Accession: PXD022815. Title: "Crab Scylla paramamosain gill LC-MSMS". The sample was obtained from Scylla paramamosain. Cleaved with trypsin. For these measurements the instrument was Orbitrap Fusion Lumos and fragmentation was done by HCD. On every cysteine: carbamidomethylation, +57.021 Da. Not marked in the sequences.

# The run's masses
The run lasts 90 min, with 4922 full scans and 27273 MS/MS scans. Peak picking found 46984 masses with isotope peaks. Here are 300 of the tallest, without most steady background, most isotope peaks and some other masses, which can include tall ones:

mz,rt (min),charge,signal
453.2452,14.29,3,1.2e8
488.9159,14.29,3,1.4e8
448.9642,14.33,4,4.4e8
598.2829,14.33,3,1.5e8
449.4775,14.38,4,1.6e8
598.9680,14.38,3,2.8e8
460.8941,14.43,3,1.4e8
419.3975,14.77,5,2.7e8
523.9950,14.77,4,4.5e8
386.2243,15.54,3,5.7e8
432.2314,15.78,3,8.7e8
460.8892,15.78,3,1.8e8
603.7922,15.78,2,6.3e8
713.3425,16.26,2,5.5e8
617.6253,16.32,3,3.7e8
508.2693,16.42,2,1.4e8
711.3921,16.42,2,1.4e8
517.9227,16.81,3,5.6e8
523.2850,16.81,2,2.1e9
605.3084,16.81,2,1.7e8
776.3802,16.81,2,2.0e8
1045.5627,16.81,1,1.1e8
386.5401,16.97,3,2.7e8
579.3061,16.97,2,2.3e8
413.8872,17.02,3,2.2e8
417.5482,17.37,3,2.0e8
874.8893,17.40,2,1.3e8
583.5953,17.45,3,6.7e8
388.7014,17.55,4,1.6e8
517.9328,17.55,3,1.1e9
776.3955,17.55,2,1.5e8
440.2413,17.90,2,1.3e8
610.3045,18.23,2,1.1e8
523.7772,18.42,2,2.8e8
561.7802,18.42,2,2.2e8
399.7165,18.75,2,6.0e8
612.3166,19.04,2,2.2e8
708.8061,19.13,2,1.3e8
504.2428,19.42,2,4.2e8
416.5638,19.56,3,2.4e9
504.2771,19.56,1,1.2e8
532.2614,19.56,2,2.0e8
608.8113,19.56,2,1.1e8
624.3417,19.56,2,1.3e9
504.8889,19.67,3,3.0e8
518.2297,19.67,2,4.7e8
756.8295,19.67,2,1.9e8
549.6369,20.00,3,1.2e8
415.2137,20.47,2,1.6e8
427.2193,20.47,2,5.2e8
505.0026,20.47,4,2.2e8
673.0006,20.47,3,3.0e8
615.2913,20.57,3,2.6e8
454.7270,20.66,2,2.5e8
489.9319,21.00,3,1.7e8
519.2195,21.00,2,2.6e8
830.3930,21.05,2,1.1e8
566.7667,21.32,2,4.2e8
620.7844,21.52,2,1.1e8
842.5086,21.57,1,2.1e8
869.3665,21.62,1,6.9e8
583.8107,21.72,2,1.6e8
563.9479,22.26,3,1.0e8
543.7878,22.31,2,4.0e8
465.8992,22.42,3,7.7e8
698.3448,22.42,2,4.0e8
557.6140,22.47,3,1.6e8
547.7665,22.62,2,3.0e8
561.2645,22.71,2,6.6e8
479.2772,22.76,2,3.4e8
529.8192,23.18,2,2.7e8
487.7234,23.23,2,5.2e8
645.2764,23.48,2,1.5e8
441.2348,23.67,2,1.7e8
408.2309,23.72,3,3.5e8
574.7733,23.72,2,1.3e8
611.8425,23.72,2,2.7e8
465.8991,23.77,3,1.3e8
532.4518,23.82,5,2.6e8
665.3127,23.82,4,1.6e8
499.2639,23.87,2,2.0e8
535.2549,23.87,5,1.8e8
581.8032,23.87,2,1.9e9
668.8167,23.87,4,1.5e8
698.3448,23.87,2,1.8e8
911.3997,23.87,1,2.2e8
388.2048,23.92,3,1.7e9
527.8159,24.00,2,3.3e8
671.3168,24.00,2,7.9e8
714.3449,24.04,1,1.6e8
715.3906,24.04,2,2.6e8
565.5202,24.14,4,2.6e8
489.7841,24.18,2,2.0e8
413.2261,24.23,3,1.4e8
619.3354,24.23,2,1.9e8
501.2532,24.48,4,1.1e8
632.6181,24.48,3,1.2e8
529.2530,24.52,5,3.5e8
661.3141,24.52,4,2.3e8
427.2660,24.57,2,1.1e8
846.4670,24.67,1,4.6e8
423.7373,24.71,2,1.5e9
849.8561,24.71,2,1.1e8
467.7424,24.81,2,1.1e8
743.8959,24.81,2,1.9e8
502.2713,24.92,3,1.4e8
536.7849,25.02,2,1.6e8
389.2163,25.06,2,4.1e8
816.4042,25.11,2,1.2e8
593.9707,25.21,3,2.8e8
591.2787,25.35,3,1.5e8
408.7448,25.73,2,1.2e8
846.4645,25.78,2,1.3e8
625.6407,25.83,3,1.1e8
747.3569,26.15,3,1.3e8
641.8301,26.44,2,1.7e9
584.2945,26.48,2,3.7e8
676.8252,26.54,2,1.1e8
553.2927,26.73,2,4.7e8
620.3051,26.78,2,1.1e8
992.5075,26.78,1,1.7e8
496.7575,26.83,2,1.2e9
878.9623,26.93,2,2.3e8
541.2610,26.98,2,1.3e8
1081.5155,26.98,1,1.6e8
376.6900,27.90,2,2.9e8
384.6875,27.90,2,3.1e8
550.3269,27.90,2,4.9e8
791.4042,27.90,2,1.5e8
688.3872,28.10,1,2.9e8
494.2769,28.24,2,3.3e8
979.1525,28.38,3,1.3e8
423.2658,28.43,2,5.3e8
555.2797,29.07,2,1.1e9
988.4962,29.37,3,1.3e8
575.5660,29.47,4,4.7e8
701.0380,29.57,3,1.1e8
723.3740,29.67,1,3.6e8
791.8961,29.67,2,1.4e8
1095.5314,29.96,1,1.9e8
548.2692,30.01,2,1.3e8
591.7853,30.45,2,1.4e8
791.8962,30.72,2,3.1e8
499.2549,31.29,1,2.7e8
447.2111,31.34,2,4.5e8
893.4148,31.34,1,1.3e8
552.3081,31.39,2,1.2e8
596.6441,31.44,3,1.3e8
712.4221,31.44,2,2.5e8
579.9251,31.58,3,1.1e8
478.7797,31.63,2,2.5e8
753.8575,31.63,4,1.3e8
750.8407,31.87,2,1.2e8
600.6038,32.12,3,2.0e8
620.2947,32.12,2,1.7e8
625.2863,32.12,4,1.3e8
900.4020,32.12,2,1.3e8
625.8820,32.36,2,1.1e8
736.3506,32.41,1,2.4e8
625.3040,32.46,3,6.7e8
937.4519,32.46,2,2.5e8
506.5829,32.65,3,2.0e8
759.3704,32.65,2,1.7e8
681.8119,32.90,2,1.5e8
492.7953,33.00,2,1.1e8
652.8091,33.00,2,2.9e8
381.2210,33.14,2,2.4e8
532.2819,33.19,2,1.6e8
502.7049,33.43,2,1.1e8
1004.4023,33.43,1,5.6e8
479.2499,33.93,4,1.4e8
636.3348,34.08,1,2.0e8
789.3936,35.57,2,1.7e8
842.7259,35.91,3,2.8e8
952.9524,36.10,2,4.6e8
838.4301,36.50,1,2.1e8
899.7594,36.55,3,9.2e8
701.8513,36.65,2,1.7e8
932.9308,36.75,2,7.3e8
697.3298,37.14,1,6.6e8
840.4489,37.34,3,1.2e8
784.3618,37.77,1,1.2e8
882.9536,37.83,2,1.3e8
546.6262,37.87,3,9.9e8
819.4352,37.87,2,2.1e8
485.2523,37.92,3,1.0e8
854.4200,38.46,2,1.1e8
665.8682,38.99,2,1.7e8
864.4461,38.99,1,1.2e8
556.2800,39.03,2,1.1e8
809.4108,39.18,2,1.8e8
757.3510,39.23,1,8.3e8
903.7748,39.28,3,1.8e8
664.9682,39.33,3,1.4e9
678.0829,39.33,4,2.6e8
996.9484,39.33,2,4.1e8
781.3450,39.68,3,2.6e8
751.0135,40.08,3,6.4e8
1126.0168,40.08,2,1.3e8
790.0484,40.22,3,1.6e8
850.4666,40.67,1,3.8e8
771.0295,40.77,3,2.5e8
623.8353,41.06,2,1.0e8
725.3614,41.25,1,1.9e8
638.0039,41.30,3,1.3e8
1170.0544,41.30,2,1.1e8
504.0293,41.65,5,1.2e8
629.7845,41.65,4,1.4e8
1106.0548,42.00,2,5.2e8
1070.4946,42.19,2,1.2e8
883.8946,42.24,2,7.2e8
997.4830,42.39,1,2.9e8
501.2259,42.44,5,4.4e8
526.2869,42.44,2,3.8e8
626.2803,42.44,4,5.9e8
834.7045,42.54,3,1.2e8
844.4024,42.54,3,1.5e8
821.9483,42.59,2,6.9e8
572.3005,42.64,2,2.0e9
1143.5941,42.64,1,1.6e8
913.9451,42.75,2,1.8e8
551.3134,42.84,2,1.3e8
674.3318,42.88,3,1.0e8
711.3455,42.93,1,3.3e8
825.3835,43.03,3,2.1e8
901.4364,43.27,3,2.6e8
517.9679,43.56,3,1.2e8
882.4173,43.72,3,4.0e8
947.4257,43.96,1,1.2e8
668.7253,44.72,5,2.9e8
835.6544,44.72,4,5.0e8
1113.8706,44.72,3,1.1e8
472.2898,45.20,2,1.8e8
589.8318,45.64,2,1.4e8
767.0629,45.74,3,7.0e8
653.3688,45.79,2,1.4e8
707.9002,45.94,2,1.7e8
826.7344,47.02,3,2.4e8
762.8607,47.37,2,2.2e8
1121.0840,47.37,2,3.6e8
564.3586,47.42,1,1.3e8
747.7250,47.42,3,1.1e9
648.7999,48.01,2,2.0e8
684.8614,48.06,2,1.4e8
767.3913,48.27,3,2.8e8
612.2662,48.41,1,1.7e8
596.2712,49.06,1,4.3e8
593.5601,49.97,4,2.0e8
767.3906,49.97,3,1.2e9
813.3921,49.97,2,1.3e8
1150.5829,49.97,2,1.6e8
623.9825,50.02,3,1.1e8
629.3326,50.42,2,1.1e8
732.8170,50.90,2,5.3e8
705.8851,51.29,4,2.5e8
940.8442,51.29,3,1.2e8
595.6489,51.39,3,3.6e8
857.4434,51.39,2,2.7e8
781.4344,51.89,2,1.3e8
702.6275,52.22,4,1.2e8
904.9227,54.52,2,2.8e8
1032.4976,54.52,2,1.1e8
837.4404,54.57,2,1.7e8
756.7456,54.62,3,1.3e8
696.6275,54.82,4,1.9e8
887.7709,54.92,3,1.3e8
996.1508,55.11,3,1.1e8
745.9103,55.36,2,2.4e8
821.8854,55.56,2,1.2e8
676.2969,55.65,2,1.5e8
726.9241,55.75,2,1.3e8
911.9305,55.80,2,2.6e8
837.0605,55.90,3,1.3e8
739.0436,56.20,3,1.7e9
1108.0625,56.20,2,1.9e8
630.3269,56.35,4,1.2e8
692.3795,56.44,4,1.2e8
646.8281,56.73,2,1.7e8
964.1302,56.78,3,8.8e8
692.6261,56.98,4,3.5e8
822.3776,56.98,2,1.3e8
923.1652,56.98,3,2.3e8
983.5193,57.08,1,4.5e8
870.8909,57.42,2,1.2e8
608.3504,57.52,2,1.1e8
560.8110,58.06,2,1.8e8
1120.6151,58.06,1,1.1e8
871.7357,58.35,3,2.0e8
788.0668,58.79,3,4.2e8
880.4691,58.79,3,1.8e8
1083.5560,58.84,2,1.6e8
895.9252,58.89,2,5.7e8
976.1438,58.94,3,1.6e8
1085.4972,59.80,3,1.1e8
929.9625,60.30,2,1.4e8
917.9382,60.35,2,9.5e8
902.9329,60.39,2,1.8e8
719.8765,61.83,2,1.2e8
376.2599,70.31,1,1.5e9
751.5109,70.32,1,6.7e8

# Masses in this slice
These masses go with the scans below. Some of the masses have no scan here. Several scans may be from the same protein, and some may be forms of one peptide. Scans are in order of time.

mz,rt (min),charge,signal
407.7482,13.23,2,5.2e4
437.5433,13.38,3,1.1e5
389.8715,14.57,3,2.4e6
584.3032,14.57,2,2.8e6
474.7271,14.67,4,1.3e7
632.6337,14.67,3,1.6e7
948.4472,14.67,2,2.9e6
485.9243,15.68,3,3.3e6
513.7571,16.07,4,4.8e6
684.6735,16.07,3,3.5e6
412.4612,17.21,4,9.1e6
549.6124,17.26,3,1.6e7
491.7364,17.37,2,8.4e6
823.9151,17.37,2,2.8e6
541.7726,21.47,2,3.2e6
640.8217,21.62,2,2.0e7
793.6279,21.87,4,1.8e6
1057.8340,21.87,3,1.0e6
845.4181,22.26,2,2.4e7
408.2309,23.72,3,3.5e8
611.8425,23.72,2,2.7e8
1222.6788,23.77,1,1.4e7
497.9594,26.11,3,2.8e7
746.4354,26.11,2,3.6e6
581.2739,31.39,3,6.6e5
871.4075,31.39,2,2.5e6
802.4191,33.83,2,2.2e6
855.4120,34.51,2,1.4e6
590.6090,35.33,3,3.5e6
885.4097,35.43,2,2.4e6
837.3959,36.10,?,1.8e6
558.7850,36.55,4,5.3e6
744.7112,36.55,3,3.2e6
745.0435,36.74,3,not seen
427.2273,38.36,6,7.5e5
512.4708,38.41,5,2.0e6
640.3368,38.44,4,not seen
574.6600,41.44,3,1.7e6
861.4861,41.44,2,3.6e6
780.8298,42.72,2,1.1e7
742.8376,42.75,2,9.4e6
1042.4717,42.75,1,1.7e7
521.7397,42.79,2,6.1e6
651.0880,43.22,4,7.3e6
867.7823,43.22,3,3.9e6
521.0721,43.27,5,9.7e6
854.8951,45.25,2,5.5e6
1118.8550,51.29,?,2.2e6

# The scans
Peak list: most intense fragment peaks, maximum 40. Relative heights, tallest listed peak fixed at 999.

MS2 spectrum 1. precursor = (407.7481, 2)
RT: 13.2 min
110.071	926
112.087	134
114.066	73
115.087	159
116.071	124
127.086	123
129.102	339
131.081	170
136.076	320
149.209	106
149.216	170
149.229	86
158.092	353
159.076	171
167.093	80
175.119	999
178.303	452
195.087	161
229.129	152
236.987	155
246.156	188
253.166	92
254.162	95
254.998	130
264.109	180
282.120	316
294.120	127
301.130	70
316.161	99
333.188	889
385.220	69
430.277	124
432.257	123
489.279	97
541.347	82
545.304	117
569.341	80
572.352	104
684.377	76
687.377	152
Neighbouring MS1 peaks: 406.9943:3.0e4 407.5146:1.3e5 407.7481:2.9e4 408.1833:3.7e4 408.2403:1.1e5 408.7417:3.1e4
Candidates:
1) IRDAIAR 0.95
Assigned peaks: 175.119 y1; 246.156 y2; 430.277 y4; 545.304 y5; 385.220 b3; 569.341 b5; 158.092 y1-NH3; 229.129 y2-NH3; 684.377 y6-NH3; 253.166 b2-NH3; 541.347 a5; 112.087 immonium R-NH3

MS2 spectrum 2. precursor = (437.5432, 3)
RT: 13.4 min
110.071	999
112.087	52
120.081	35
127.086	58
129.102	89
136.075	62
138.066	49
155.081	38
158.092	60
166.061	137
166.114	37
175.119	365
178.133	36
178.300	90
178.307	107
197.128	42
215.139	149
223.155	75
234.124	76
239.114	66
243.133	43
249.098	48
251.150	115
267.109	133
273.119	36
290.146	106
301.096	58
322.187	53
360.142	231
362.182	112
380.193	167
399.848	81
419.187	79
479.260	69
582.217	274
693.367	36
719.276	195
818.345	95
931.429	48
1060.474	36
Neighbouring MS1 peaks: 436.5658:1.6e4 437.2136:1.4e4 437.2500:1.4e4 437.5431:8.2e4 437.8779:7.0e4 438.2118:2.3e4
Candidates:
1) IHEIVHM(+31.99)EDR 0.90
Assigned peaks: 175.119 y1; 290.146 y2; 419.187 y3; 582.217 y4; 719.276 y5; 360.142 y5++; 818.345 y6; 931.429 y7; 1060.474 y8; 399.848 y9+++; 251.150 b2; 380.193 b3; 158.092 y1-NH3; 273.119 y2-NH3; 362.182 b3-H2O; 223.155 a2; 215.139 int. EI-CO; 239.114 int. HE-CO; 243.133 int. EI; 249.098 int. HE-H2O; 267.109 int. HE; 301.096 int. HM(+31.99); 479.260 int. HEIV; 110.071 immonium H; 112.087 immonium R-NH3

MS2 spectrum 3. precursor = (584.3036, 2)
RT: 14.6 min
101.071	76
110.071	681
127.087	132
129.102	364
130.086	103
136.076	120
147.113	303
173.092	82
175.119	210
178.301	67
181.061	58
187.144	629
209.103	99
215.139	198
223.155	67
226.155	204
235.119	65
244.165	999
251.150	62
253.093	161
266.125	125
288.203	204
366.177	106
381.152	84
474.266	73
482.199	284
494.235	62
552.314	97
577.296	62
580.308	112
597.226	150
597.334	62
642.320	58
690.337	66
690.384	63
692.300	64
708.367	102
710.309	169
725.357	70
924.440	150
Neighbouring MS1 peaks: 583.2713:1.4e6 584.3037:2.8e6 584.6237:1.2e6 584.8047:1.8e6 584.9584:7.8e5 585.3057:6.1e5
Candidates:
1) TLLDHQTDPK 0.99
Assigned peaks: 147.113 y1; 244.165 y2; 725.357 y6; 215.139 b2; 580.308 b5; 708.367 b6; 924.440 b8; 129.102 y1-H2O; 130.086 y1-NH3; 226.155 y2-H2O; 187.144 a2; 552.314 a5; 253.093 int. DH; 266.125 int. HQ; 366.177 int. LDH; 381.152 int. DHQ; 482.199 int. DHQT; 494.235 int. LDHQ; 101.071 immonium Q; 110.071 immonium H

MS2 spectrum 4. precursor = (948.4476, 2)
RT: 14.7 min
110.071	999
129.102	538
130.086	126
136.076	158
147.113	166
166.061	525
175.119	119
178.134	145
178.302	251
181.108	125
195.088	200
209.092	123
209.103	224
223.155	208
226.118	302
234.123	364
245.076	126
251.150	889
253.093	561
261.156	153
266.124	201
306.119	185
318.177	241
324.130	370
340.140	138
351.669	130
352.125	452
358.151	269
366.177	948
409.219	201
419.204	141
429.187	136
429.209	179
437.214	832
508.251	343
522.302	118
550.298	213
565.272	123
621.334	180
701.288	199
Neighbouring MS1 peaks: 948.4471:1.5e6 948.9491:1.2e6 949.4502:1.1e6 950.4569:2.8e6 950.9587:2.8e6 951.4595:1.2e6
Candidates:
1) IHDAIAHGYVEDEQGNK 0.99
Assigned peaks: 147.113 y1; 261.156 y2; 318.177 y3; 251.150 b2; 366.177 b3; 437.214 b4; 550.298 b5; 621.334 b6; 129.102 y1-H2O; 130.086 y1-NH3; 429.209 y4-NH3; 419.204 b4-H2O; 223.155 a2; 409.219 a4; 522.302 a5; 181.108 int. AH-CO; 195.088 int. HG; 209.103 int. AH; 245.076 int. ED; 253.093 int. HD; 266.124 int. AHG; 324.130 int. HDA; 358.151 int. HGY; 429.187 int. AHGY; 110.071 immonium H; 136.076 immonium Y

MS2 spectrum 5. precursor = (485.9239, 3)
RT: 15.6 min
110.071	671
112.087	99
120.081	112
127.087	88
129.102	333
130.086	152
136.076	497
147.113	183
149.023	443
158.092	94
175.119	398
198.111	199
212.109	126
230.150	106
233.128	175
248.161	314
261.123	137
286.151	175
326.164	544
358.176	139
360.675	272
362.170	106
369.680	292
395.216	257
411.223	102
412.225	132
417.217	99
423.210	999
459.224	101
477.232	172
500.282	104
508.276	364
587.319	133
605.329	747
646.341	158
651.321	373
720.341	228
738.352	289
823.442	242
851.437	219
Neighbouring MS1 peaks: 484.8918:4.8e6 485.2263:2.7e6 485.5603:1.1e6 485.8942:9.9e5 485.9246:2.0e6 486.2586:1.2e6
Candidates:
1) REHIDSLPPYTK 0.99
Assigned peaks: 147.113 y1; 248.161 y2; 411.223 y3; 508.276 y4; 605.329 y5; 286.151 b2; 423.210 b3; 212.109 b3++; 651.321 b5; 326.164 b5++; 738.352 b6; 369.680 b6++; 851.437 b7; 129.102 y1-H2O; 130.086 y1-NH3; 230.150 y2-H2O; 587.319 y5-H2O; 720.341 b6-H2O; 360.675 b6-H2O++; 417.217 b7-H2O++; 395.216 a3; 823.442 a7; 233.128 int. PY-CO; 261.123 int. PY; 358.176 int. PPY; 362.170 int. PYT; 459.224 int. PPYT; 110.071 immonium H; 112.087 immonium R-NH3; 136.076 immonium Y

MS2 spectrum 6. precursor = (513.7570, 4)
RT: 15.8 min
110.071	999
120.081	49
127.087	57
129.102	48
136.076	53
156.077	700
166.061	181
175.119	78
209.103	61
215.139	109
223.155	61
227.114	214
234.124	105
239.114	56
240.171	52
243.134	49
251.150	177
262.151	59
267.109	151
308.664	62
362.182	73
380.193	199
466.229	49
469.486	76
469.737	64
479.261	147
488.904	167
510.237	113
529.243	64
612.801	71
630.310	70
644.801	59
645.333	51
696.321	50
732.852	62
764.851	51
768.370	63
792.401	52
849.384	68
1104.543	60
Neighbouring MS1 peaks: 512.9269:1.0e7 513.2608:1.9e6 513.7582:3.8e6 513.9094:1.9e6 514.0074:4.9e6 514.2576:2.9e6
Candidates:
1) IHEIVHM(+15.99)EDRIHDAIAH 0.85
Assigned peaks: 156.077 y1; 227.114 y2; 251.150 b2; 380.193 b3; 209.103 y2-H2O; 362.182 b3-H2O; 223.155 a2; 215.139 int. EI-CO; 239.114 int. HE-CO; 243.134 int. EI; 267.109 int. HE; 479.261 int. HEIV; 110.071 immonium H

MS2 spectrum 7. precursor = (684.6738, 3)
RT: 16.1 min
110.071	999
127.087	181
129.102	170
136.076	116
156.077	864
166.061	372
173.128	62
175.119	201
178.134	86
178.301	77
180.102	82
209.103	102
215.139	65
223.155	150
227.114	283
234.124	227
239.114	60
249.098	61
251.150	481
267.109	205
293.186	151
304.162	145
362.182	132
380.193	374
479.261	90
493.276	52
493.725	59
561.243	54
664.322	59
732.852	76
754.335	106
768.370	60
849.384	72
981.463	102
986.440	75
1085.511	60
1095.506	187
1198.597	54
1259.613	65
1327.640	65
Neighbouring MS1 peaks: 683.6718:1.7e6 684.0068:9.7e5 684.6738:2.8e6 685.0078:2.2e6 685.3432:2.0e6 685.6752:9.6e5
Same neutral mass as scan 6, at another charge and at about the same time. The peaks in common include that scan's b2, b3, y1 and y2.
Candidates:
1) IHEIVHM(+15.99)EDRIHDAIAH 0.90
Assigned peaks: 156.077 y1; 227.114 y2; 251.150 b2; 380.193 b3; 493.276 b4; 209.103 y2-H2O; 1259.613 y11-CH4SO; 362.182 b3-H2O; 223.155 a2; 239.114 int. HE-CO; 249.098 int. HE-H2O; 267.109 int. HE; 479.261 int. HEIV; 110.071 immonium H

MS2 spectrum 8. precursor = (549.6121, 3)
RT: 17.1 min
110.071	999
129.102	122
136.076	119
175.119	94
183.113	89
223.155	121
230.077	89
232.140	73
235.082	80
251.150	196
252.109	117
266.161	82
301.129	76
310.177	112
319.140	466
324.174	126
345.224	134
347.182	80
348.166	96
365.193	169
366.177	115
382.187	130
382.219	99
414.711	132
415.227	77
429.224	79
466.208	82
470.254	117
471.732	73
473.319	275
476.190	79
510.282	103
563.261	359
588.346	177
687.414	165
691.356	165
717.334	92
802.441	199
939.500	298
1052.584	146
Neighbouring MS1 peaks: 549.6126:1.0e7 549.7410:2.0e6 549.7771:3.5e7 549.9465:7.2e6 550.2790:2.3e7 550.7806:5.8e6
Candidates:
1) NDDIHLHDVDKIGR 0.99
Assigned peaks: 175.119 y1; 232.140 y2; 345.224 y3; 473.319 y4; 588.346 y5; 687.414 y6; 802.441 y7; 939.500 y8; 470.254 y8++; 1052.584 y9; 230.077 b2; 223.155 int. IH-CO; 251.150 int. IH; 366.177 int. DIH; 110.071 immonium H

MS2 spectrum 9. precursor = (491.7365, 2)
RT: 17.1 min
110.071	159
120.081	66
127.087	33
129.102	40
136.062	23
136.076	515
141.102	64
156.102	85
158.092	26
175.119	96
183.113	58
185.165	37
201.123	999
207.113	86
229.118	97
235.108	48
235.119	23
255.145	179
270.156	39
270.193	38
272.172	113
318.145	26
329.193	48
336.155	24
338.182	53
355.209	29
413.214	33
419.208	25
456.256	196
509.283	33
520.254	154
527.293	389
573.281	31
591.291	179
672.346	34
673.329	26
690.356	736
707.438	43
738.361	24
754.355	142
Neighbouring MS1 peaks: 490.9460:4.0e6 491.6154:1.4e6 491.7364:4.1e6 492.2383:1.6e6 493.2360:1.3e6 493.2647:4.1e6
Candidates:
1) DIYATM(+15.99)PR 0.99
Assigned peaks: 175.119 y1; 272.172 y2; 419.208 y3; 520.254 y4; 591.291 y5; 754.355 y6; 229.118 b2; 158.092 y1-NH3; 255.145 y2-NH3; 355.209 y3-CH4SO; 456.256 y4-CH4SO; 527.293 y5-CH4SO; 573.281 y5-H2O; 690.356 y6-CH4SO; 201.123 a2; 207.113 int. YA-CO; 235.108 int. YA; 318.145 int. YAT-H2O; 336.155 int. YAT; 136.076 immonium Y

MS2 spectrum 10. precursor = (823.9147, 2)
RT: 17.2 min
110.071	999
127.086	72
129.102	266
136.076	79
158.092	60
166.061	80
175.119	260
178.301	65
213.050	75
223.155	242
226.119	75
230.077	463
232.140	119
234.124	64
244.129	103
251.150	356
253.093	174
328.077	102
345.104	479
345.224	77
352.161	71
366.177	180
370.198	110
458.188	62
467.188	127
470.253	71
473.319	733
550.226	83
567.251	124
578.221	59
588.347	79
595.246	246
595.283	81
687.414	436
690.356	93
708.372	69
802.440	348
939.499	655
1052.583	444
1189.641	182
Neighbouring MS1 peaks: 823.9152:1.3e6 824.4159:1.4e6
Same neutral mass as scan 8, at another charge and at about the same time. Recurring here: that scan's y3, y4, y5, y6, y7, y8, y8++ and y9.
Candidates:
1) NDDIHLHDVDKIGR 0.99
Assigned peaks: 175.119 y1; 232.140 y2; 345.224 y3; 473.319 y4; 588.347 y5; 687.414 y6; 802.440 y7; 939.499 y8; 470.253 y8++; 1052.583 y9; 1189.641 y10; 230.077 b2; 345.104 b3; 458.188 b4; 595.246 b5; 158.092 y1-NH3; 213.050 b2-NH3; 328.077 b3-NH3; 578.221 b5-NH3; 567.251 a5; 223.155 int. IH-CO; 244.129 int. DK; 251.150 int. IH; 253.093 int. HD; 352.161 int. HDV; 366.177 int. DIH; 467.188 int. HDVD; 110.071 immonium H

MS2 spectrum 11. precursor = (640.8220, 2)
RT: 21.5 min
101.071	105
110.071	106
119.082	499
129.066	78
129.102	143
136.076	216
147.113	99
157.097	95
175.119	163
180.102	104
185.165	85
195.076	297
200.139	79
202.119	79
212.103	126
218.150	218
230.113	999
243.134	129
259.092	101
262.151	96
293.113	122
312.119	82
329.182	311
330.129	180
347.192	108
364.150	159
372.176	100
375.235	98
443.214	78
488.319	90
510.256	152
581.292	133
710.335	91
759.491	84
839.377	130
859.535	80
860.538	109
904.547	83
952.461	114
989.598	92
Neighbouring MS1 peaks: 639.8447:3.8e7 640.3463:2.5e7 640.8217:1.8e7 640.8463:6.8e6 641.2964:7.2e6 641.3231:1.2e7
Candidates:
1) TQVIEEAYEAK 0.99
Assigned peaks: 147.113 y1; 218.150 y2; 347.192 y3; 510.256 y4; 581.292 y5; 710.335 y6; 839.377 y7; 952.461 y8; 230.113 b2; 329.182 b3; 129.102 y1-H2O; 200.139 y2-H2O; 212.103 b2-H2O; 202.119 a2; 243.134 int. IE; 259.092 int. EE; 293.113 int. YE; 312.119 int. EEA-H2O; 330.129 int. EEA; 364.150 int. EAY; 372.176 int. IEE; 443.214 int. IEEA; 101.071 immonium Q; 136.076 immonium Y

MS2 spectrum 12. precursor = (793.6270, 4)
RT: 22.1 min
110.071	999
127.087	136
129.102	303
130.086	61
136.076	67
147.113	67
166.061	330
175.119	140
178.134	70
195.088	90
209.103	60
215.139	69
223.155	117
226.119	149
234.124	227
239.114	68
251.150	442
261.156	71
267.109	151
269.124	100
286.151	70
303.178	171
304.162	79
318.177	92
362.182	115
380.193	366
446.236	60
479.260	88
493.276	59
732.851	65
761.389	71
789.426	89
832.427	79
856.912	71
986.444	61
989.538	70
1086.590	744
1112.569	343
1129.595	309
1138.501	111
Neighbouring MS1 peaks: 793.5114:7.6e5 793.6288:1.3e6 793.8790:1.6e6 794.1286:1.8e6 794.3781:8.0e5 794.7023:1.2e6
Compared with scan 7, this peptide measures about 1119.48 Da heavier. The peaks in common include scan 7's b2, b3 and b4.
Candidates:
1) IHEIVHM(+15.99)EDRIHDAIAHGYVEDEQGNK 0.90
Assigned peaks: 147.113 y1; 261.156 y2; 318.177 y3; 446.236 y4; 1138.501 y10; 251.150 b2; 380.193 b3; 493.276 b4; 856.912 b14++; 129.102 y1-H2O; 130.086 y1-NH3; 362.182 b3-H2O; 223.155 a2; 479.260 int. HEIV; 110.071 immonium H; 136.076 immonium Y

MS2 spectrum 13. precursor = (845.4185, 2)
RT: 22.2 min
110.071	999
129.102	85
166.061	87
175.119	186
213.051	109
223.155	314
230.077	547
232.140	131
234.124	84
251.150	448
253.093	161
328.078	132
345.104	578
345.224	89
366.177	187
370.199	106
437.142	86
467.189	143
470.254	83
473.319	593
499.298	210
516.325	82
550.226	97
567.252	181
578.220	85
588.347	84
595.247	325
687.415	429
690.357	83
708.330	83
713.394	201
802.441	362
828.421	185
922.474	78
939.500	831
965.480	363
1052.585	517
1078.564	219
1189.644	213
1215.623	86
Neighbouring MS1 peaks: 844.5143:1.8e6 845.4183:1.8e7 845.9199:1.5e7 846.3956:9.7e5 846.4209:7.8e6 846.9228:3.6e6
Candidates: none found

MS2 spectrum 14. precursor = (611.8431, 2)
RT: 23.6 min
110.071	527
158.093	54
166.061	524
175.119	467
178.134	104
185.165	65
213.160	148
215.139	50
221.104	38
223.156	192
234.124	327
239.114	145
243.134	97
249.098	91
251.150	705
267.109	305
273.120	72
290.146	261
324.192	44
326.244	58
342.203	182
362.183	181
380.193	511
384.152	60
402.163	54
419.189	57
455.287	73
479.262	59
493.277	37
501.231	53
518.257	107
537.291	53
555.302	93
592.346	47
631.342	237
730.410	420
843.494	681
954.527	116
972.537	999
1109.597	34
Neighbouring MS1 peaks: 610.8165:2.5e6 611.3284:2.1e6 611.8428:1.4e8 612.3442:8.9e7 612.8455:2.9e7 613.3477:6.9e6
Candidates:
1) IHEIVLVEDR 0.99
Assigned peaks: 175.119 y1; 290.146 y2; 419.189 y3; 518.257 y4; 631.342 y5; 730.410 y6; 843.494 y7; 972.537 y8; 1109.597 y9; 555.302 y9++; 251.150 b2; 380.193 b3; 493.277 b4; 592.346 b5; 158.093 y1-NH3; 273.120 y2-NH3; 402.163 y3-NH3; 501.231 y4-NH3; 954.527 y8-H2O; 362.183 b3-H2O; 223.156 a2; 185.165 int. IV-CO; 213.160 int. IV; 215.139 int. EI-CO; 239.114 int. HE-CO; 243.134 int. EI; 249.098 int. HE-H2O; 267.109 int. HE; 324.192 int. EIV-H2O; 326.244 int. IVL; 342.203 int. EIV; 455.287 int. EIVL; 479.262 int. HEIV; 110.071 immonium H

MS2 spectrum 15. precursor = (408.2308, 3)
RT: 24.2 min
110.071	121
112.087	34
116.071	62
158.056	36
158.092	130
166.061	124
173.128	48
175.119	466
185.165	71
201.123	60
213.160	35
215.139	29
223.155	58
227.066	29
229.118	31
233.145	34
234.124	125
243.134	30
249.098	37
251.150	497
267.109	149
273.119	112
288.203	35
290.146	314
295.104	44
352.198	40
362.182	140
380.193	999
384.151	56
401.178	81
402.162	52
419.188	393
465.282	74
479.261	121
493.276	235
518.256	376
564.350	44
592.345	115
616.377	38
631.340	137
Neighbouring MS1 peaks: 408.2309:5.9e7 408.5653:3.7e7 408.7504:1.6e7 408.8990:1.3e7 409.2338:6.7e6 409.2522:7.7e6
Same neutral mass as scan 14, in a different charge state. Shared peaks include that scan's b3, b4, b5, y1, y2, y3, y4 and y5.
Candidates:
1) IHEIVLVEDR 0.99
Assigned peaks: 175.119 y1; 290.146 y2; 419.188 y3; 518.256 y4; 631.340 y5; 251.150 b2; 380.193 b3; 493.276 b4; 592.345 b5; 158.092 y1-NH3; 273.119 y2-NH3; 401.178 y3-H2O; 402.162 y3-NH3; 362.182 b3-H2O; 223.155 a2; 352.198 a3; 465.282 a4; 564.350 a5; 185.165 int. IV-CO; 201.123 int. VE-CO; 213.160 int. IV; 215.139 int. EI-CO; 229.118 int. VE; 243.134 int. EI; 249.098 int. HE-H2O; 267.109 int. HE; 479.261 int. HEIV; 110.071 immonium H; 112.087 immonium R-NH3

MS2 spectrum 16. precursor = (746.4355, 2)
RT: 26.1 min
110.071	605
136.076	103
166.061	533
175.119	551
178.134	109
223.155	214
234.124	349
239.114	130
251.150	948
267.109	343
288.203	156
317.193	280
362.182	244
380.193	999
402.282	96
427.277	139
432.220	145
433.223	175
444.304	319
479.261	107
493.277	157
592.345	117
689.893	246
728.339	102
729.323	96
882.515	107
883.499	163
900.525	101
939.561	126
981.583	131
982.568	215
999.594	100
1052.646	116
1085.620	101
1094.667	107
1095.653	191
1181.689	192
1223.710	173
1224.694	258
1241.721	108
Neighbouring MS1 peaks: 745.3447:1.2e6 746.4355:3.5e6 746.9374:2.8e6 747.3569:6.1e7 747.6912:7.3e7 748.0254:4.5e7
Against scan 14, this peptide measures about 269.18 Da heavier. Recurring here: scan 14's b2, b3, b4, b5 and y1. Shifted by that mass, divided by the ion's charge: that scan's y5 to 900.525 (y7 here), y6 to 999.594 (y8 here), y8 to 1241.721 (y10 here), y9++ to 689.893 (y11++ here).
Candidates:
1) IHEIVLVEDRIR 0.99
Assigned peaks: 175.119 y1; 288.203 y2; 444.304 y3; 900.525 y7; 999.594 y8; 1241.721 y10; 689.893 y11++; 251.150 b2; 380.193 b3; 493.277 b4; 592.345 b5; 427.277 y3-NH3; 882.515 y7-H2O; 883.499 y7-NH3; 981.583 y8-H2O; 982.568 y8-NH3; 1094.667 y9-H2O; 1095.653 y9-NH3; 1223.710 y10-H2O; 1224.694 y10-NH3; 362.182 b3-H2O; 223.155 a2; 239.114 int. HE-CO; 267.109 int. HE; 479.261 int. HEIV; 110.071 immonium H

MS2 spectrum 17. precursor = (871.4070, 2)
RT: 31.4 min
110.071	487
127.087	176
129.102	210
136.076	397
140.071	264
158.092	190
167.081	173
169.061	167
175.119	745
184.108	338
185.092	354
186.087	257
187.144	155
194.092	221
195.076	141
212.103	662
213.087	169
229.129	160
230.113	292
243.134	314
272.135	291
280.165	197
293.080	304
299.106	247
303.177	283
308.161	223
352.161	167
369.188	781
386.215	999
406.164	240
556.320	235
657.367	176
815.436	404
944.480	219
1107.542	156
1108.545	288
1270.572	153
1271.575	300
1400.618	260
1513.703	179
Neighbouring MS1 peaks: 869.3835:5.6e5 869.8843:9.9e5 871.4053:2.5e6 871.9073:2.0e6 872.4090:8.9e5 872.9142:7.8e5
Candidates:
1) QTLEM(+31.99)YESATGIPNR 0.90
Assigned peaks: 175.119 y1; 386.215 y3; 556.320 y5; 657.367 y6; 815.436 y8; 944.480 y9; 1107.542 y10; 1270.572 y11; 230.113 b2; 158.092 y1-NH3; 272.135 y2-NH3; 369.188 y3-NH3; 212.103 b2-H2O; 213.087 b2-NH3; 243.134 int. LE; 293.080 int. EM(+31.99); 406.164 int. LEM(+31.99); 136.076 immonium Y

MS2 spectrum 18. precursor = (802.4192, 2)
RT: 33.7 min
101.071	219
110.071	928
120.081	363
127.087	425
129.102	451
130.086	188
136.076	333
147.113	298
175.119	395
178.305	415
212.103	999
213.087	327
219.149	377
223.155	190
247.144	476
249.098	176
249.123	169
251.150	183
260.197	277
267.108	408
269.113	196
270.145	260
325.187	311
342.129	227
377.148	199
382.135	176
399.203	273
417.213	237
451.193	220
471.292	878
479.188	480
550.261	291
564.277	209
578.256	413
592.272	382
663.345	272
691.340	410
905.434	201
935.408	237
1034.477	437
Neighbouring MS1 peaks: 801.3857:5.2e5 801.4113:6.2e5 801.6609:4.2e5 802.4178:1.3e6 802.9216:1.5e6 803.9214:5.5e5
Candidates:
1) VPDEHIVDEVPNIK 0.99
Assigned peaks: 147.113 y1; 260.197 y2; 471.292 y4; 578.256 b5; 691.340 b6; 905.434 b8; 1034.477 b9; 129.102 y1-H2O; 130.086 y1-NH3; 399.203 y7-NH3++; 550.261 a5; 663.345 a6; 325.187 int. PNI; 342.129 int. PDE; 382.135 int. DEH; 479.188 int. PDEH; 592.272 int. PDEHI; 110.071 immonium H

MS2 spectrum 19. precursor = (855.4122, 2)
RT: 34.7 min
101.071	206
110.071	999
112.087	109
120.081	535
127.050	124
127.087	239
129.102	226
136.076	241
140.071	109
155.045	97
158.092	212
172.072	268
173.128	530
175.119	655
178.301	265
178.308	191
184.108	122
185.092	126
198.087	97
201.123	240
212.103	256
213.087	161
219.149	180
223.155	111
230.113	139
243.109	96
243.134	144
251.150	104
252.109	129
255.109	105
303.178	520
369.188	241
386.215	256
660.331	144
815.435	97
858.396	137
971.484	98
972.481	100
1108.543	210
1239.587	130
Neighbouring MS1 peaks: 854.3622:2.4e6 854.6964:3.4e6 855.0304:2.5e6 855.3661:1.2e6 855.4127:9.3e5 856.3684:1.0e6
Compared with scan 17, the neutral mass is about 31.99 Da lighter. Recurring here: scan 17's b2, y1, y3 and y8.
Candidates:
1) QTLEMYESATGIPNR 0.90
Assigned peaks: 175.119 y1; 386.215 y3; 815.435 y8; 230.113 b2; 158.092 y1-NH3; 369.188 y3-NH3; 212.103 b2-H2O; 213.087 b2-NH3; 101.071 a1; 112.087 immonium R-NH3; 136.076 immonium Y

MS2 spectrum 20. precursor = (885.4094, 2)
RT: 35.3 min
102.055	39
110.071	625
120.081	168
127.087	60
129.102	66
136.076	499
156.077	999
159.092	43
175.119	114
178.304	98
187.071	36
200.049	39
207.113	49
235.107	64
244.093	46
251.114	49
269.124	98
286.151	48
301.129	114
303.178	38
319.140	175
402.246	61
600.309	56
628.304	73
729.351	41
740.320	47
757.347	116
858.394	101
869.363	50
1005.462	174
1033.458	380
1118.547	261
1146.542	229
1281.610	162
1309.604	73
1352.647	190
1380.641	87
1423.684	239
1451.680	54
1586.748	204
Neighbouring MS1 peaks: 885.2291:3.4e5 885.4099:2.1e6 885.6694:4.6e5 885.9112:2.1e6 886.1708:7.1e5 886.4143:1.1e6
Candidates:
1) ERVNEEEFIYAAYH 0.99
Assigned peaks: 156.077 y1; 319.140 y2; 286.151 b2; 628.304 b5; 757.347 b6; 1033.458 b8; 1146.542 b9; 1309.604 b10; 1380.641 b11; 1451.680 b12; 301.129 y2-H2O; 269.124 b2-NH3; 740.320 b6-NH3; 869.363 b7-NH3; 102.055 a1; 600.309 a5; 729.351 a6; 1005.462 a8; 1118.547 a9; 1281.610 a10; 1352.647 a11; 1423.684 a12; 207.113 int. YA-CO; 235.107 int. YA; 244.093 int. NE; 110.071 immonium H; 120.081 immonium F; 136.076 immonium Y

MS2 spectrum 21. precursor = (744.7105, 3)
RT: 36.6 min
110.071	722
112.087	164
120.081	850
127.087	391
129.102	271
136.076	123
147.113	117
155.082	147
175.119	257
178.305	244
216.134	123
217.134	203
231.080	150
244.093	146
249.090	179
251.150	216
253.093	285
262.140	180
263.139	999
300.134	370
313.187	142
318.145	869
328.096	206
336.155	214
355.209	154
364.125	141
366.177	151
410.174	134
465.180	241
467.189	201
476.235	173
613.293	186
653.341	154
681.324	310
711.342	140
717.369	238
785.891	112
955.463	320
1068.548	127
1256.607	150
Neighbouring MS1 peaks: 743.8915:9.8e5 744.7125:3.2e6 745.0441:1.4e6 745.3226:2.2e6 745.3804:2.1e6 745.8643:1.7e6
Candidates:
1) FGPPFPIRNDDIHLHDVDK 0.90
Assigned peaks: 147.113 y1; 262.140 y2; 476.235 y4; 613.293 y5; 1256.607 b11; 129.102 y1-H2O; 366.177 int. DIH; 467.189 int. HDVD; 711.342 int. PIRNDD; 110.071 immonium H; 112.087 immonium R-NH3; 120.081 immonium F

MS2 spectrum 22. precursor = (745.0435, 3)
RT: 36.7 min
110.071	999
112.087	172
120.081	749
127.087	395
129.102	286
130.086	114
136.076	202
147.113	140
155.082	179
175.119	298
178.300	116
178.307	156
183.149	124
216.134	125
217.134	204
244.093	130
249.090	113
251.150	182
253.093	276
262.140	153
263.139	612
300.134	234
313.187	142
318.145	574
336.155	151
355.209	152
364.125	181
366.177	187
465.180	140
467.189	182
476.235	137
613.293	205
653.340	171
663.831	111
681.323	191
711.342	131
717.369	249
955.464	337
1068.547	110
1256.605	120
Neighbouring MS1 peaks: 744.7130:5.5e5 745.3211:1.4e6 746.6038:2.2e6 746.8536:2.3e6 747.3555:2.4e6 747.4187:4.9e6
Candidates:
1) FGPPFPIRNDDIHLHDVDK at M+1 0.90
Assigned peaks: 147.113 y1; 262.140 y2; 476.235 y4; 613.293 y5; 1256.605 b11; 129.102 y1-H2O; 130.086 y1-NH3; 366.177 int. DIH; 467.189 int. HDVD; 711.342 int. PIRNDD; 110.071 immonium H; 112.087 immonium R-NH3; 120.081 immonium F

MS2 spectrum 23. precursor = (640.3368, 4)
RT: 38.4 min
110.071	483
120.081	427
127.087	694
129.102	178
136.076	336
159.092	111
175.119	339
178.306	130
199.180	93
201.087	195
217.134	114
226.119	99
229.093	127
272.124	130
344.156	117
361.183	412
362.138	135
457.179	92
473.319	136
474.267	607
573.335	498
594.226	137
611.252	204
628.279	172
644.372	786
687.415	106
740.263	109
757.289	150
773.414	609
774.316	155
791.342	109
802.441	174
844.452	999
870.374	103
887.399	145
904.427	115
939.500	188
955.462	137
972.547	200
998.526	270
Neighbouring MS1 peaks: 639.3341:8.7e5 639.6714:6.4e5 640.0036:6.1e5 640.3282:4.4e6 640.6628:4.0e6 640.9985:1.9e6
Compared with scan 21, this peptide measures about 326.21 Da heavier. Shifted by that mass: scan 21's y1 to 473.319 (y4 here), y4 to 802.441 (y7 here), y5 to 939.500 (y8 here).
Candidates:
1) FGPPFPIRNDDIHLHDVDKIGR 0.60
Assigned peaks: 175.119 y1; 473.319 y4; 687.415 y6; 802.441 y7; 939.500 y8; 998.526 y17-NH3++; 110.071 immonium H; 120.081 immonium F

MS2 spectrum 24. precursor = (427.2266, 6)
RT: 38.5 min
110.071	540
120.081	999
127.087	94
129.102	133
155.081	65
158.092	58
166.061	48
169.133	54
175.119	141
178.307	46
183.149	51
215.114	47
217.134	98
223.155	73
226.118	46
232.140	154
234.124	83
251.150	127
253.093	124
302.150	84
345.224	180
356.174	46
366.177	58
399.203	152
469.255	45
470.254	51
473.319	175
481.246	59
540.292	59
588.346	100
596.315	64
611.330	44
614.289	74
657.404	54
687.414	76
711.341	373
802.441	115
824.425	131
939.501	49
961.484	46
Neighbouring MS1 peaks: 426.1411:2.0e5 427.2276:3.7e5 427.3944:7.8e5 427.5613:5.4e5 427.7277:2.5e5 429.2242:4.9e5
Relative to scan 21, this peptide measures about 326.21 Da heavier. Moved by the same mass: that scan's y1 to 473.319 (y4 here), y2 to 588.346 (y5 here), y4 to 802.441 (y7 here), y5 to 939.501 (y8 here).
Candidates:
1) FGPPFPIRNDDIHLHDVDKIGR 0.90
Assigned peaks: 175.119 y1; 232.140 y2; 345.224 y3; 473.319 y4; 588.346 y5; 687.414 y6; 802.441 y7; 939.501 y8; 470.254 y8++; 302.150 b3; 399.203 b4; 158.092 y1-NH3; 215.114 y2-NH3; 127.087 int. GP-CO; 155.081 int. GP; 223.155 int. IH-CO; 251.150 int. IH; 253.093 int. HD; 366.177 int. DIH; 596.315 int. PIRND; 711.341 int. PIRNDD; 110.071 immonium H; 120.081 immonium F

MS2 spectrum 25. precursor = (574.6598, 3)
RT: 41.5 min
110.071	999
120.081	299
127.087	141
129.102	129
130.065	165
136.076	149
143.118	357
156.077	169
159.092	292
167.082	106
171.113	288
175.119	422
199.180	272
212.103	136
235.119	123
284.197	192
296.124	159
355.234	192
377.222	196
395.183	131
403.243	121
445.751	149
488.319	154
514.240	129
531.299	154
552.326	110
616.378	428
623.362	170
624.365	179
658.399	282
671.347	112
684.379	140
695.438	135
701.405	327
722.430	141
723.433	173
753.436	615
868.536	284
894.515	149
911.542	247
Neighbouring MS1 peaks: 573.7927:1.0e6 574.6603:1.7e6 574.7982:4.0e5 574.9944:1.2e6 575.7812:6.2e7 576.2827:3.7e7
Candidates:
1) AVIAVNQDPLGLQGK(+43.01)R 0.85
Assigned peaks: 175.119 y1; 403.243 y3; 531.299 y4; 701.405 y6; 911.542 y8; 684.379 y12++; 171.113 b2; 284.197 b3; 355.234 b4; 894.515 y8-NH3; 143.118 a2

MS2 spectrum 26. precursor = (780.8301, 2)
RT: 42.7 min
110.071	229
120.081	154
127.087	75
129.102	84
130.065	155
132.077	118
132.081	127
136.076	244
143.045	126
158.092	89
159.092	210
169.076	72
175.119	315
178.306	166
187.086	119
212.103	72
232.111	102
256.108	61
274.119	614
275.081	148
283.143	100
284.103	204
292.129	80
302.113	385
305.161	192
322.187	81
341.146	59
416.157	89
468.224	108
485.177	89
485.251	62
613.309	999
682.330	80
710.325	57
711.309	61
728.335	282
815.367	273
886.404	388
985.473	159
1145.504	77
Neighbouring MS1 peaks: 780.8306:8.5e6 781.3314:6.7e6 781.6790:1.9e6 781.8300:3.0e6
Candidates:
1) DWNCVASN(+0.98)GAYFR 0.99
Assigned peaks: 175.119 y1; 322.187 y2; 485.251 y3; 613.309 y5; 728.335 y6; 815.367 y7; 886.404 y8; 985.473 y9; 1145.504 y10; 302.113 b2; 416.157 b3; 158.092 y1-NH3; 305.161 y2-NH3; 468.224 y3-NH3; 711.309 y6-NH3; 284.103 b2-H2O; 274.119 a2; 275.081 int. NC; 292.129 int. GAY; 120.081 immonium F; 136.076 immonium Y; 159.092 immonium W

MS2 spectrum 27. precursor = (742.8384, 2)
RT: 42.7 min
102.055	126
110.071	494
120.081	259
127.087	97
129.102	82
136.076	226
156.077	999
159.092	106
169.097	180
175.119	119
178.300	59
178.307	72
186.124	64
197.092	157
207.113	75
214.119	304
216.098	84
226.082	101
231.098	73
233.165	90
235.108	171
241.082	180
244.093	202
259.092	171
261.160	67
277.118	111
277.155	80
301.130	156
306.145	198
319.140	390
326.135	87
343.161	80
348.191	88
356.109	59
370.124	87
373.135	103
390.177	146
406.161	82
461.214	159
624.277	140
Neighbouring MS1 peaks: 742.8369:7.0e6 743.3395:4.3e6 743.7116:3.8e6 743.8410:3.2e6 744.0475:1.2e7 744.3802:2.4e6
Relative to scan 20, the neutral mass is about 285.14 Da lighter. Recurring here: scan 20's y1 and y2. Moved by the same mass: scan 20's b5 to 343.161 (b3 here).
Candidates:
1) VNEEEFIYAAYH 0.99
Assigned peaks: 156.077 y1; 319.140 y2; 390.177 y3; 461.214 y4; 624.277 y5; 214.119 b2; 343.161 b3; 301.130 y2-H2O; 197.092 b2-NH3; 326.135 b3-NH3; 186.124 a2; 207.113 int. YA-CO; 216.098 int. NE-CO; 226.082 int. NE-H2O; 231.098 int. EE-CO; 233.165 int. FI-CO; 235.108 int. YA; 241.082 int. EE-H2O; 244.093 int. NE; 259.092 int. EE; 261.160 int. FI; 277.118 int. EF; 277.155 int. IY; 306.145 int. YAA; 348.191 int. IYA; 373.135 int. NEE; 406.161 int. EEF; 102.055 immonium E; 110.071 immonium H; 120.081 immonium F; 136.076 immonium Y

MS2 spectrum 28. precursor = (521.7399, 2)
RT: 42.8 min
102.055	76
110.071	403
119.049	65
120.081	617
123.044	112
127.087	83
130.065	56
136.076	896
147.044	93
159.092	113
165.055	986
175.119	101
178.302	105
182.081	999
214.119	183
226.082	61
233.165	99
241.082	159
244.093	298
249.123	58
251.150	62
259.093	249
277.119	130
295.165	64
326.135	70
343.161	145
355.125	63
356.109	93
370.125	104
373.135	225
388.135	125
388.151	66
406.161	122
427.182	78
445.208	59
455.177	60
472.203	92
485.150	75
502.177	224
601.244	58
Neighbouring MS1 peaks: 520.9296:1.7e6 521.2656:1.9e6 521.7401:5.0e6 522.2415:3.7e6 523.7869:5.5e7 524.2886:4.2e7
Against scan 27, the neutral mass is about 442.20 Da lighter. Recurring here: that scan's b2 and b3. Moved by the same mass: scan 27's y5 to 182.081 (y1 here).
Candidates:
1) VNEEEFIY 0.99
Assigned peaks: 182.081 y1; 295.165 y2; 214.119 b2; 343.161 b3; 472.203 b4; 601.244 b5; 326.135 b3-NH3; 455.177 b4-NH3; 226.082 int. NE-H2O; 241.082 int. EE-H2O; 244.093 int. NE; 249.123 int. EF-CO; 259.093 int. EE; 277.119 int. EF; 355.125 int. NEE-H2O; 370.125 int. EEE-H2O; 373.135 int. NEE; 388.135 int. EEE; 388.151 int. EEF-H2O; 406.161 int. EEF; 502.177 int. NEEE; 102.055 immonium E; 120.081 immonium F; 136.076 immonium Y

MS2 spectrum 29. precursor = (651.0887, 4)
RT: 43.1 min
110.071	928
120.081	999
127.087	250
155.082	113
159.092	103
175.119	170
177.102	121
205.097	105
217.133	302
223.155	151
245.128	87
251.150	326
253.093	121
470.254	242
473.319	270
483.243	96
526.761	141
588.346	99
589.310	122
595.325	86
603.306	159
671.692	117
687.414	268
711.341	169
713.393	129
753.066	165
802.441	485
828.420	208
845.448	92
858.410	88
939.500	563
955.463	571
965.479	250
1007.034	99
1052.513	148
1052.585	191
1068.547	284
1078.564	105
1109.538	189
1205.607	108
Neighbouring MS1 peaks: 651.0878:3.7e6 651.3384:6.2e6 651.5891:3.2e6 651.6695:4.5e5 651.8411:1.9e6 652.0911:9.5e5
Candidates: unknown

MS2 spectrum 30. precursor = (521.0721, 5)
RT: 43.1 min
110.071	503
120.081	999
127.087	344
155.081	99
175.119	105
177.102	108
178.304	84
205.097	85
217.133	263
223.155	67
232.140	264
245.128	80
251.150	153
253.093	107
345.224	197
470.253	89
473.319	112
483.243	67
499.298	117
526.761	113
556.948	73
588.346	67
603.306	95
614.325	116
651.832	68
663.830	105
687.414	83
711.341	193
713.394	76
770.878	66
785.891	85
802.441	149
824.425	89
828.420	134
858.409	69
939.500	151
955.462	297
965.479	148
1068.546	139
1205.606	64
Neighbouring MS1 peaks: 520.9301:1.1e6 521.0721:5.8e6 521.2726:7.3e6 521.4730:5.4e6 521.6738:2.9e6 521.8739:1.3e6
Candidates: no reliable match

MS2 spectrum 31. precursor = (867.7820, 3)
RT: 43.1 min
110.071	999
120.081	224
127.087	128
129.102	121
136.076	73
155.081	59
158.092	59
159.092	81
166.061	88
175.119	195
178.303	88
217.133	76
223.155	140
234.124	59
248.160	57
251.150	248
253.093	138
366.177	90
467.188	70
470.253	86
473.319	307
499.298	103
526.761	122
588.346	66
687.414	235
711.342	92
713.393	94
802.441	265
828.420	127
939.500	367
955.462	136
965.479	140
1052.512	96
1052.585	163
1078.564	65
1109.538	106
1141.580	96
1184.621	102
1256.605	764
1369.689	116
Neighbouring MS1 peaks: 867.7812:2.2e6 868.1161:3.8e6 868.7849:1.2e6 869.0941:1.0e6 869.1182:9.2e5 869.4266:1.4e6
Candidates: no confident match

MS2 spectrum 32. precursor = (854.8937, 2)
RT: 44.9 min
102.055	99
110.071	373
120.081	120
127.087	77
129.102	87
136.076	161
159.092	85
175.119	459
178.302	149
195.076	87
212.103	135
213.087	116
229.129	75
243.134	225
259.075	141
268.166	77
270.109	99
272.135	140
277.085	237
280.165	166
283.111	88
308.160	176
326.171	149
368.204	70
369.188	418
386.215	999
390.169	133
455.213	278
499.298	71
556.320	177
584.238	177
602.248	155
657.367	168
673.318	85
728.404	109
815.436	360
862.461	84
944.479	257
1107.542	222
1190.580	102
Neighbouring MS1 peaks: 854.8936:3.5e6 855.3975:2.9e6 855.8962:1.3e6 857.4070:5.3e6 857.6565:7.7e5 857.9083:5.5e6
Against scan 19, this peptide measures about 1.04 Da lighter. Shared peaks include scan 19's y1, y3 and y8.
Candidates:
1) (-17.03)-QTLEM(+15.99)YESATGIPNR 0.99
Assigned peaks: 175.119 y1; 386.215 y3; 499.298 y4; 556.320 y5; 657.367 y6; 728.404 y7; 815.436 y8; 944.479 y9; 1107.542 y10; 213.087 b2; 326.171 b3; 455.213 b4; 602.248 b5; 272.135 y2-NH3; 368.204 y3-H2O; 369.188 y3-NH3; 1190.580 y11-CH4SO; 195.076 b2-H2O; 308.160 b3-H2O; 584.238 b5-H2O; 212.103 int. PN; 243.134 int. LE; 259.075 int. EM(+15.99)-H2O; 268.166 int. GIP; 277.085 int. EM(+15.99); 390.169 int. LEM(+15.99); 102.055 immonium E; 136.076 immonium Y

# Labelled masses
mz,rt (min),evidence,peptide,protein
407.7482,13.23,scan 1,IRDAIAR,a variant or close relative of Cryptocyanin (A0AAW0UFM7)
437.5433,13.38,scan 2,IHEIVHM(+31.99)EDR,a variant or close relative of Cryptocyanin (A0AAW0UFM7)
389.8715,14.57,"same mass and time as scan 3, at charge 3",TLLDHQTDPK,a variant or close relative of Cryptocyanin (A0AAW0UFM7)
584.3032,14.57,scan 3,TLLDHQTDPK,a variant or close relative of Cryptocyanin (A0AAW0UFM7)
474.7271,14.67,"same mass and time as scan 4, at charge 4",IHDAIAHGYVEDEQGNK,a variant or close relative of Cryptocyanin (A0AAW0UFM7)
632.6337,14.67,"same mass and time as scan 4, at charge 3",IHDAIAHGYVEDEQGNK,a variant or close relative of Cryptocyanin (A0AAW0UFM7)
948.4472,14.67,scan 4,IHDAIAHGYVEDEQGNK,a variant or close relative of Cryptocyanin (A0AAW0UFM7)
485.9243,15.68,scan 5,REHIDSLPPYTK,a variant or close relative of Cryptocyanin (A0AAW0UFM7)
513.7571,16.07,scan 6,IHEIVHM(+15.99)EDRIHDAIAH,a variant or close relative of Cryptocyanin (A0AAW0UFM7)
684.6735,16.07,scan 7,IHEIVHM(+15.99)EDRIHDAIAH,a variant or close relative of Cryptocyanin (A0AAW0UFM7)
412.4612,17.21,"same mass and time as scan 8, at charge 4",NDDIHLHDVDKIGR,a variant or close relative of Cryptocyanin (A0AAW0UFM7)
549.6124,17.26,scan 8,NDDIHLHDVDKIGR,a variant or close relative of Cryptocyanin (A0AAW0UFM7)
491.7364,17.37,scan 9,DIYATM(+15.99)PR,a variant or close relative of Cryptocyanin (A0AAW0UFM7)
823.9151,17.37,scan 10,NDDIHLHDVDKIGR,a variant or close relative of Cryptocyanin (A0AAW0UFM7)
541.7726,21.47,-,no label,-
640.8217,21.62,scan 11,TQVIEEAYEAK,a variant or close relative of Cryptocyanin (A0AAW0UFM7)
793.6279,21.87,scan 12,IHEIVHM(+15.99)EDRIHDAIAHGYVEDEQGNK,a variant or close relative of Cryptocyanin (A0AAW0UFM7)
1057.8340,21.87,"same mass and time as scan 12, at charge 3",IHEIVHM(+15.99)EDRIHDAIAHGYVEDEQGNK,a variant or close relative of Cryptocyanin (A0AAW0UFM7)
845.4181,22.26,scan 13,no label,-
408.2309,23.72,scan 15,IHEIVLVEDR,a variant or close relative of Cryptocyanin (A0AAW0UFM7)
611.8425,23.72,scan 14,IHEIVLVEDR,a variant or close relative of Cryptocyanin (A0AAW0UFM7)
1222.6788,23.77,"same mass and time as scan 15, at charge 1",IHEIVLVEDR,a variant or close relative of Cryptocyanin (A0AAW0UFM7)
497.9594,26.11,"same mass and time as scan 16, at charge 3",IHEIVLVEDRIR,a variant or close relative of Cryptocyanin (A0AAW0UFM7)
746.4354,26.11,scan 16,IHEIVLVEDRIR,a variant or close relative of Cryptocyanin (A0AAW0UFM7)
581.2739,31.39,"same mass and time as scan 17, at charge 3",QTLEM(+31.99)YESATGIPNR,a variant or close relative of Cryptocyanin (A0AAW0UFM7)
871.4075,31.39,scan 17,QTLEM(+31.99)YESATGIPNR,a variant or close relative of Cryptocyanin (A0AAW0UFM7)
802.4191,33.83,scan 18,VPDEHIVDEVPNIK,a variant or close relative of Cryptocyanin (A0AAW0UFM7)
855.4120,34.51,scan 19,QTLEMYESATGIPNR,a variant or close relative of Cryptocyanin (A0AAW0UFM7)
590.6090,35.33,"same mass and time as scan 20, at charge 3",ERVNEEEFIYAAYH,a variant or close relative of Cryptocyanin (A0AAW0UFM7)
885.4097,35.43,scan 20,ERVNEEEFIYAAYH,a variant or close relative of Cryptocyanin (A0AAW0UFM7)
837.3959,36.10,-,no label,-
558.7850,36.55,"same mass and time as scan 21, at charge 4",FGPPFPIRNDDIHLHDVDK,a variant or close relative of Cryptocyanin (A0AAW0UFM7)
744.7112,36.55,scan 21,FGPPFPIRNDDIHLHDVDK,a variant or close relative of Cryptocyanin (A0AAW0UFM7)
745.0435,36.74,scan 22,FGPPFPIRNDDIHLHDVDK at M+1,a variant or close relative of Cryptocyanin (A0AAW0UFM7)
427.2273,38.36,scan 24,FGPPFPIRNDDIHLHDVDKIGR,a variant or close relative of Cryptocyanin (A0AAW0UFM7)
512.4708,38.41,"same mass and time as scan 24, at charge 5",FGPPFPIRNDDIHLHDVDKIGR,a variant or close relative of Cryptocyanin (A0AAW0UFM7)
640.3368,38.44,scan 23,FGPPFPIRNDDIHLHDVDKIGR (uncertain),"a variant or close relative of Cryptocyanin (A0AAW0UFM7), if the peptide is right"
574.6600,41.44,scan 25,AVIAVNQDPLGLQGK(+43.01)R,Alpha-galactosidase (A0AAW0SID6)
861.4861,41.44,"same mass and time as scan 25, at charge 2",AVIAVNQDPLGLQGK(+43.01)R,Alpha-galactosidase (A0AAW0SID6)
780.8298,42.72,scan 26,DWNCVASN(+0.98)GAYFR,a variant or close relative of Cryptocyanin (A0AAW0UFM7)
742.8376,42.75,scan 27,VNEEEFIYAAYH,a variant or close relative of Cryptocyanin (A0AAW0UFM7)
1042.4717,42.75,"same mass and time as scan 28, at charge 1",VNEEEFIY,a variant or close relative of Cryptocyanin (A0AAW0UFM7)
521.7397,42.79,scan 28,VNEEEFIY,a variant or close relative of Cryptocyanin (A0AAW0UFM7)
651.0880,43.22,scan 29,no label,-
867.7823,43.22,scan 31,no label,-
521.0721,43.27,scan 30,no label,-
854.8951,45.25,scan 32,(-17.03)-QTLEM(+15.99)YESATGIPNR,a variant or close relative of Cryptocyanin (A0AAW0UFM7)
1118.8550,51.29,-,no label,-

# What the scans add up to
- Scans 1, 2, 3, 4, 5, 6, 7, 8, 9, 10, 11, 12, 14, 15, 16, 17, 18, 19, 20, 21, 22, 24, 26, 27, 28 and 32: 20 peptides of Cryptocyanin (O3P69_003807, A0AAW0UFM7) or of its close relatives. Scan 23 may belong here too.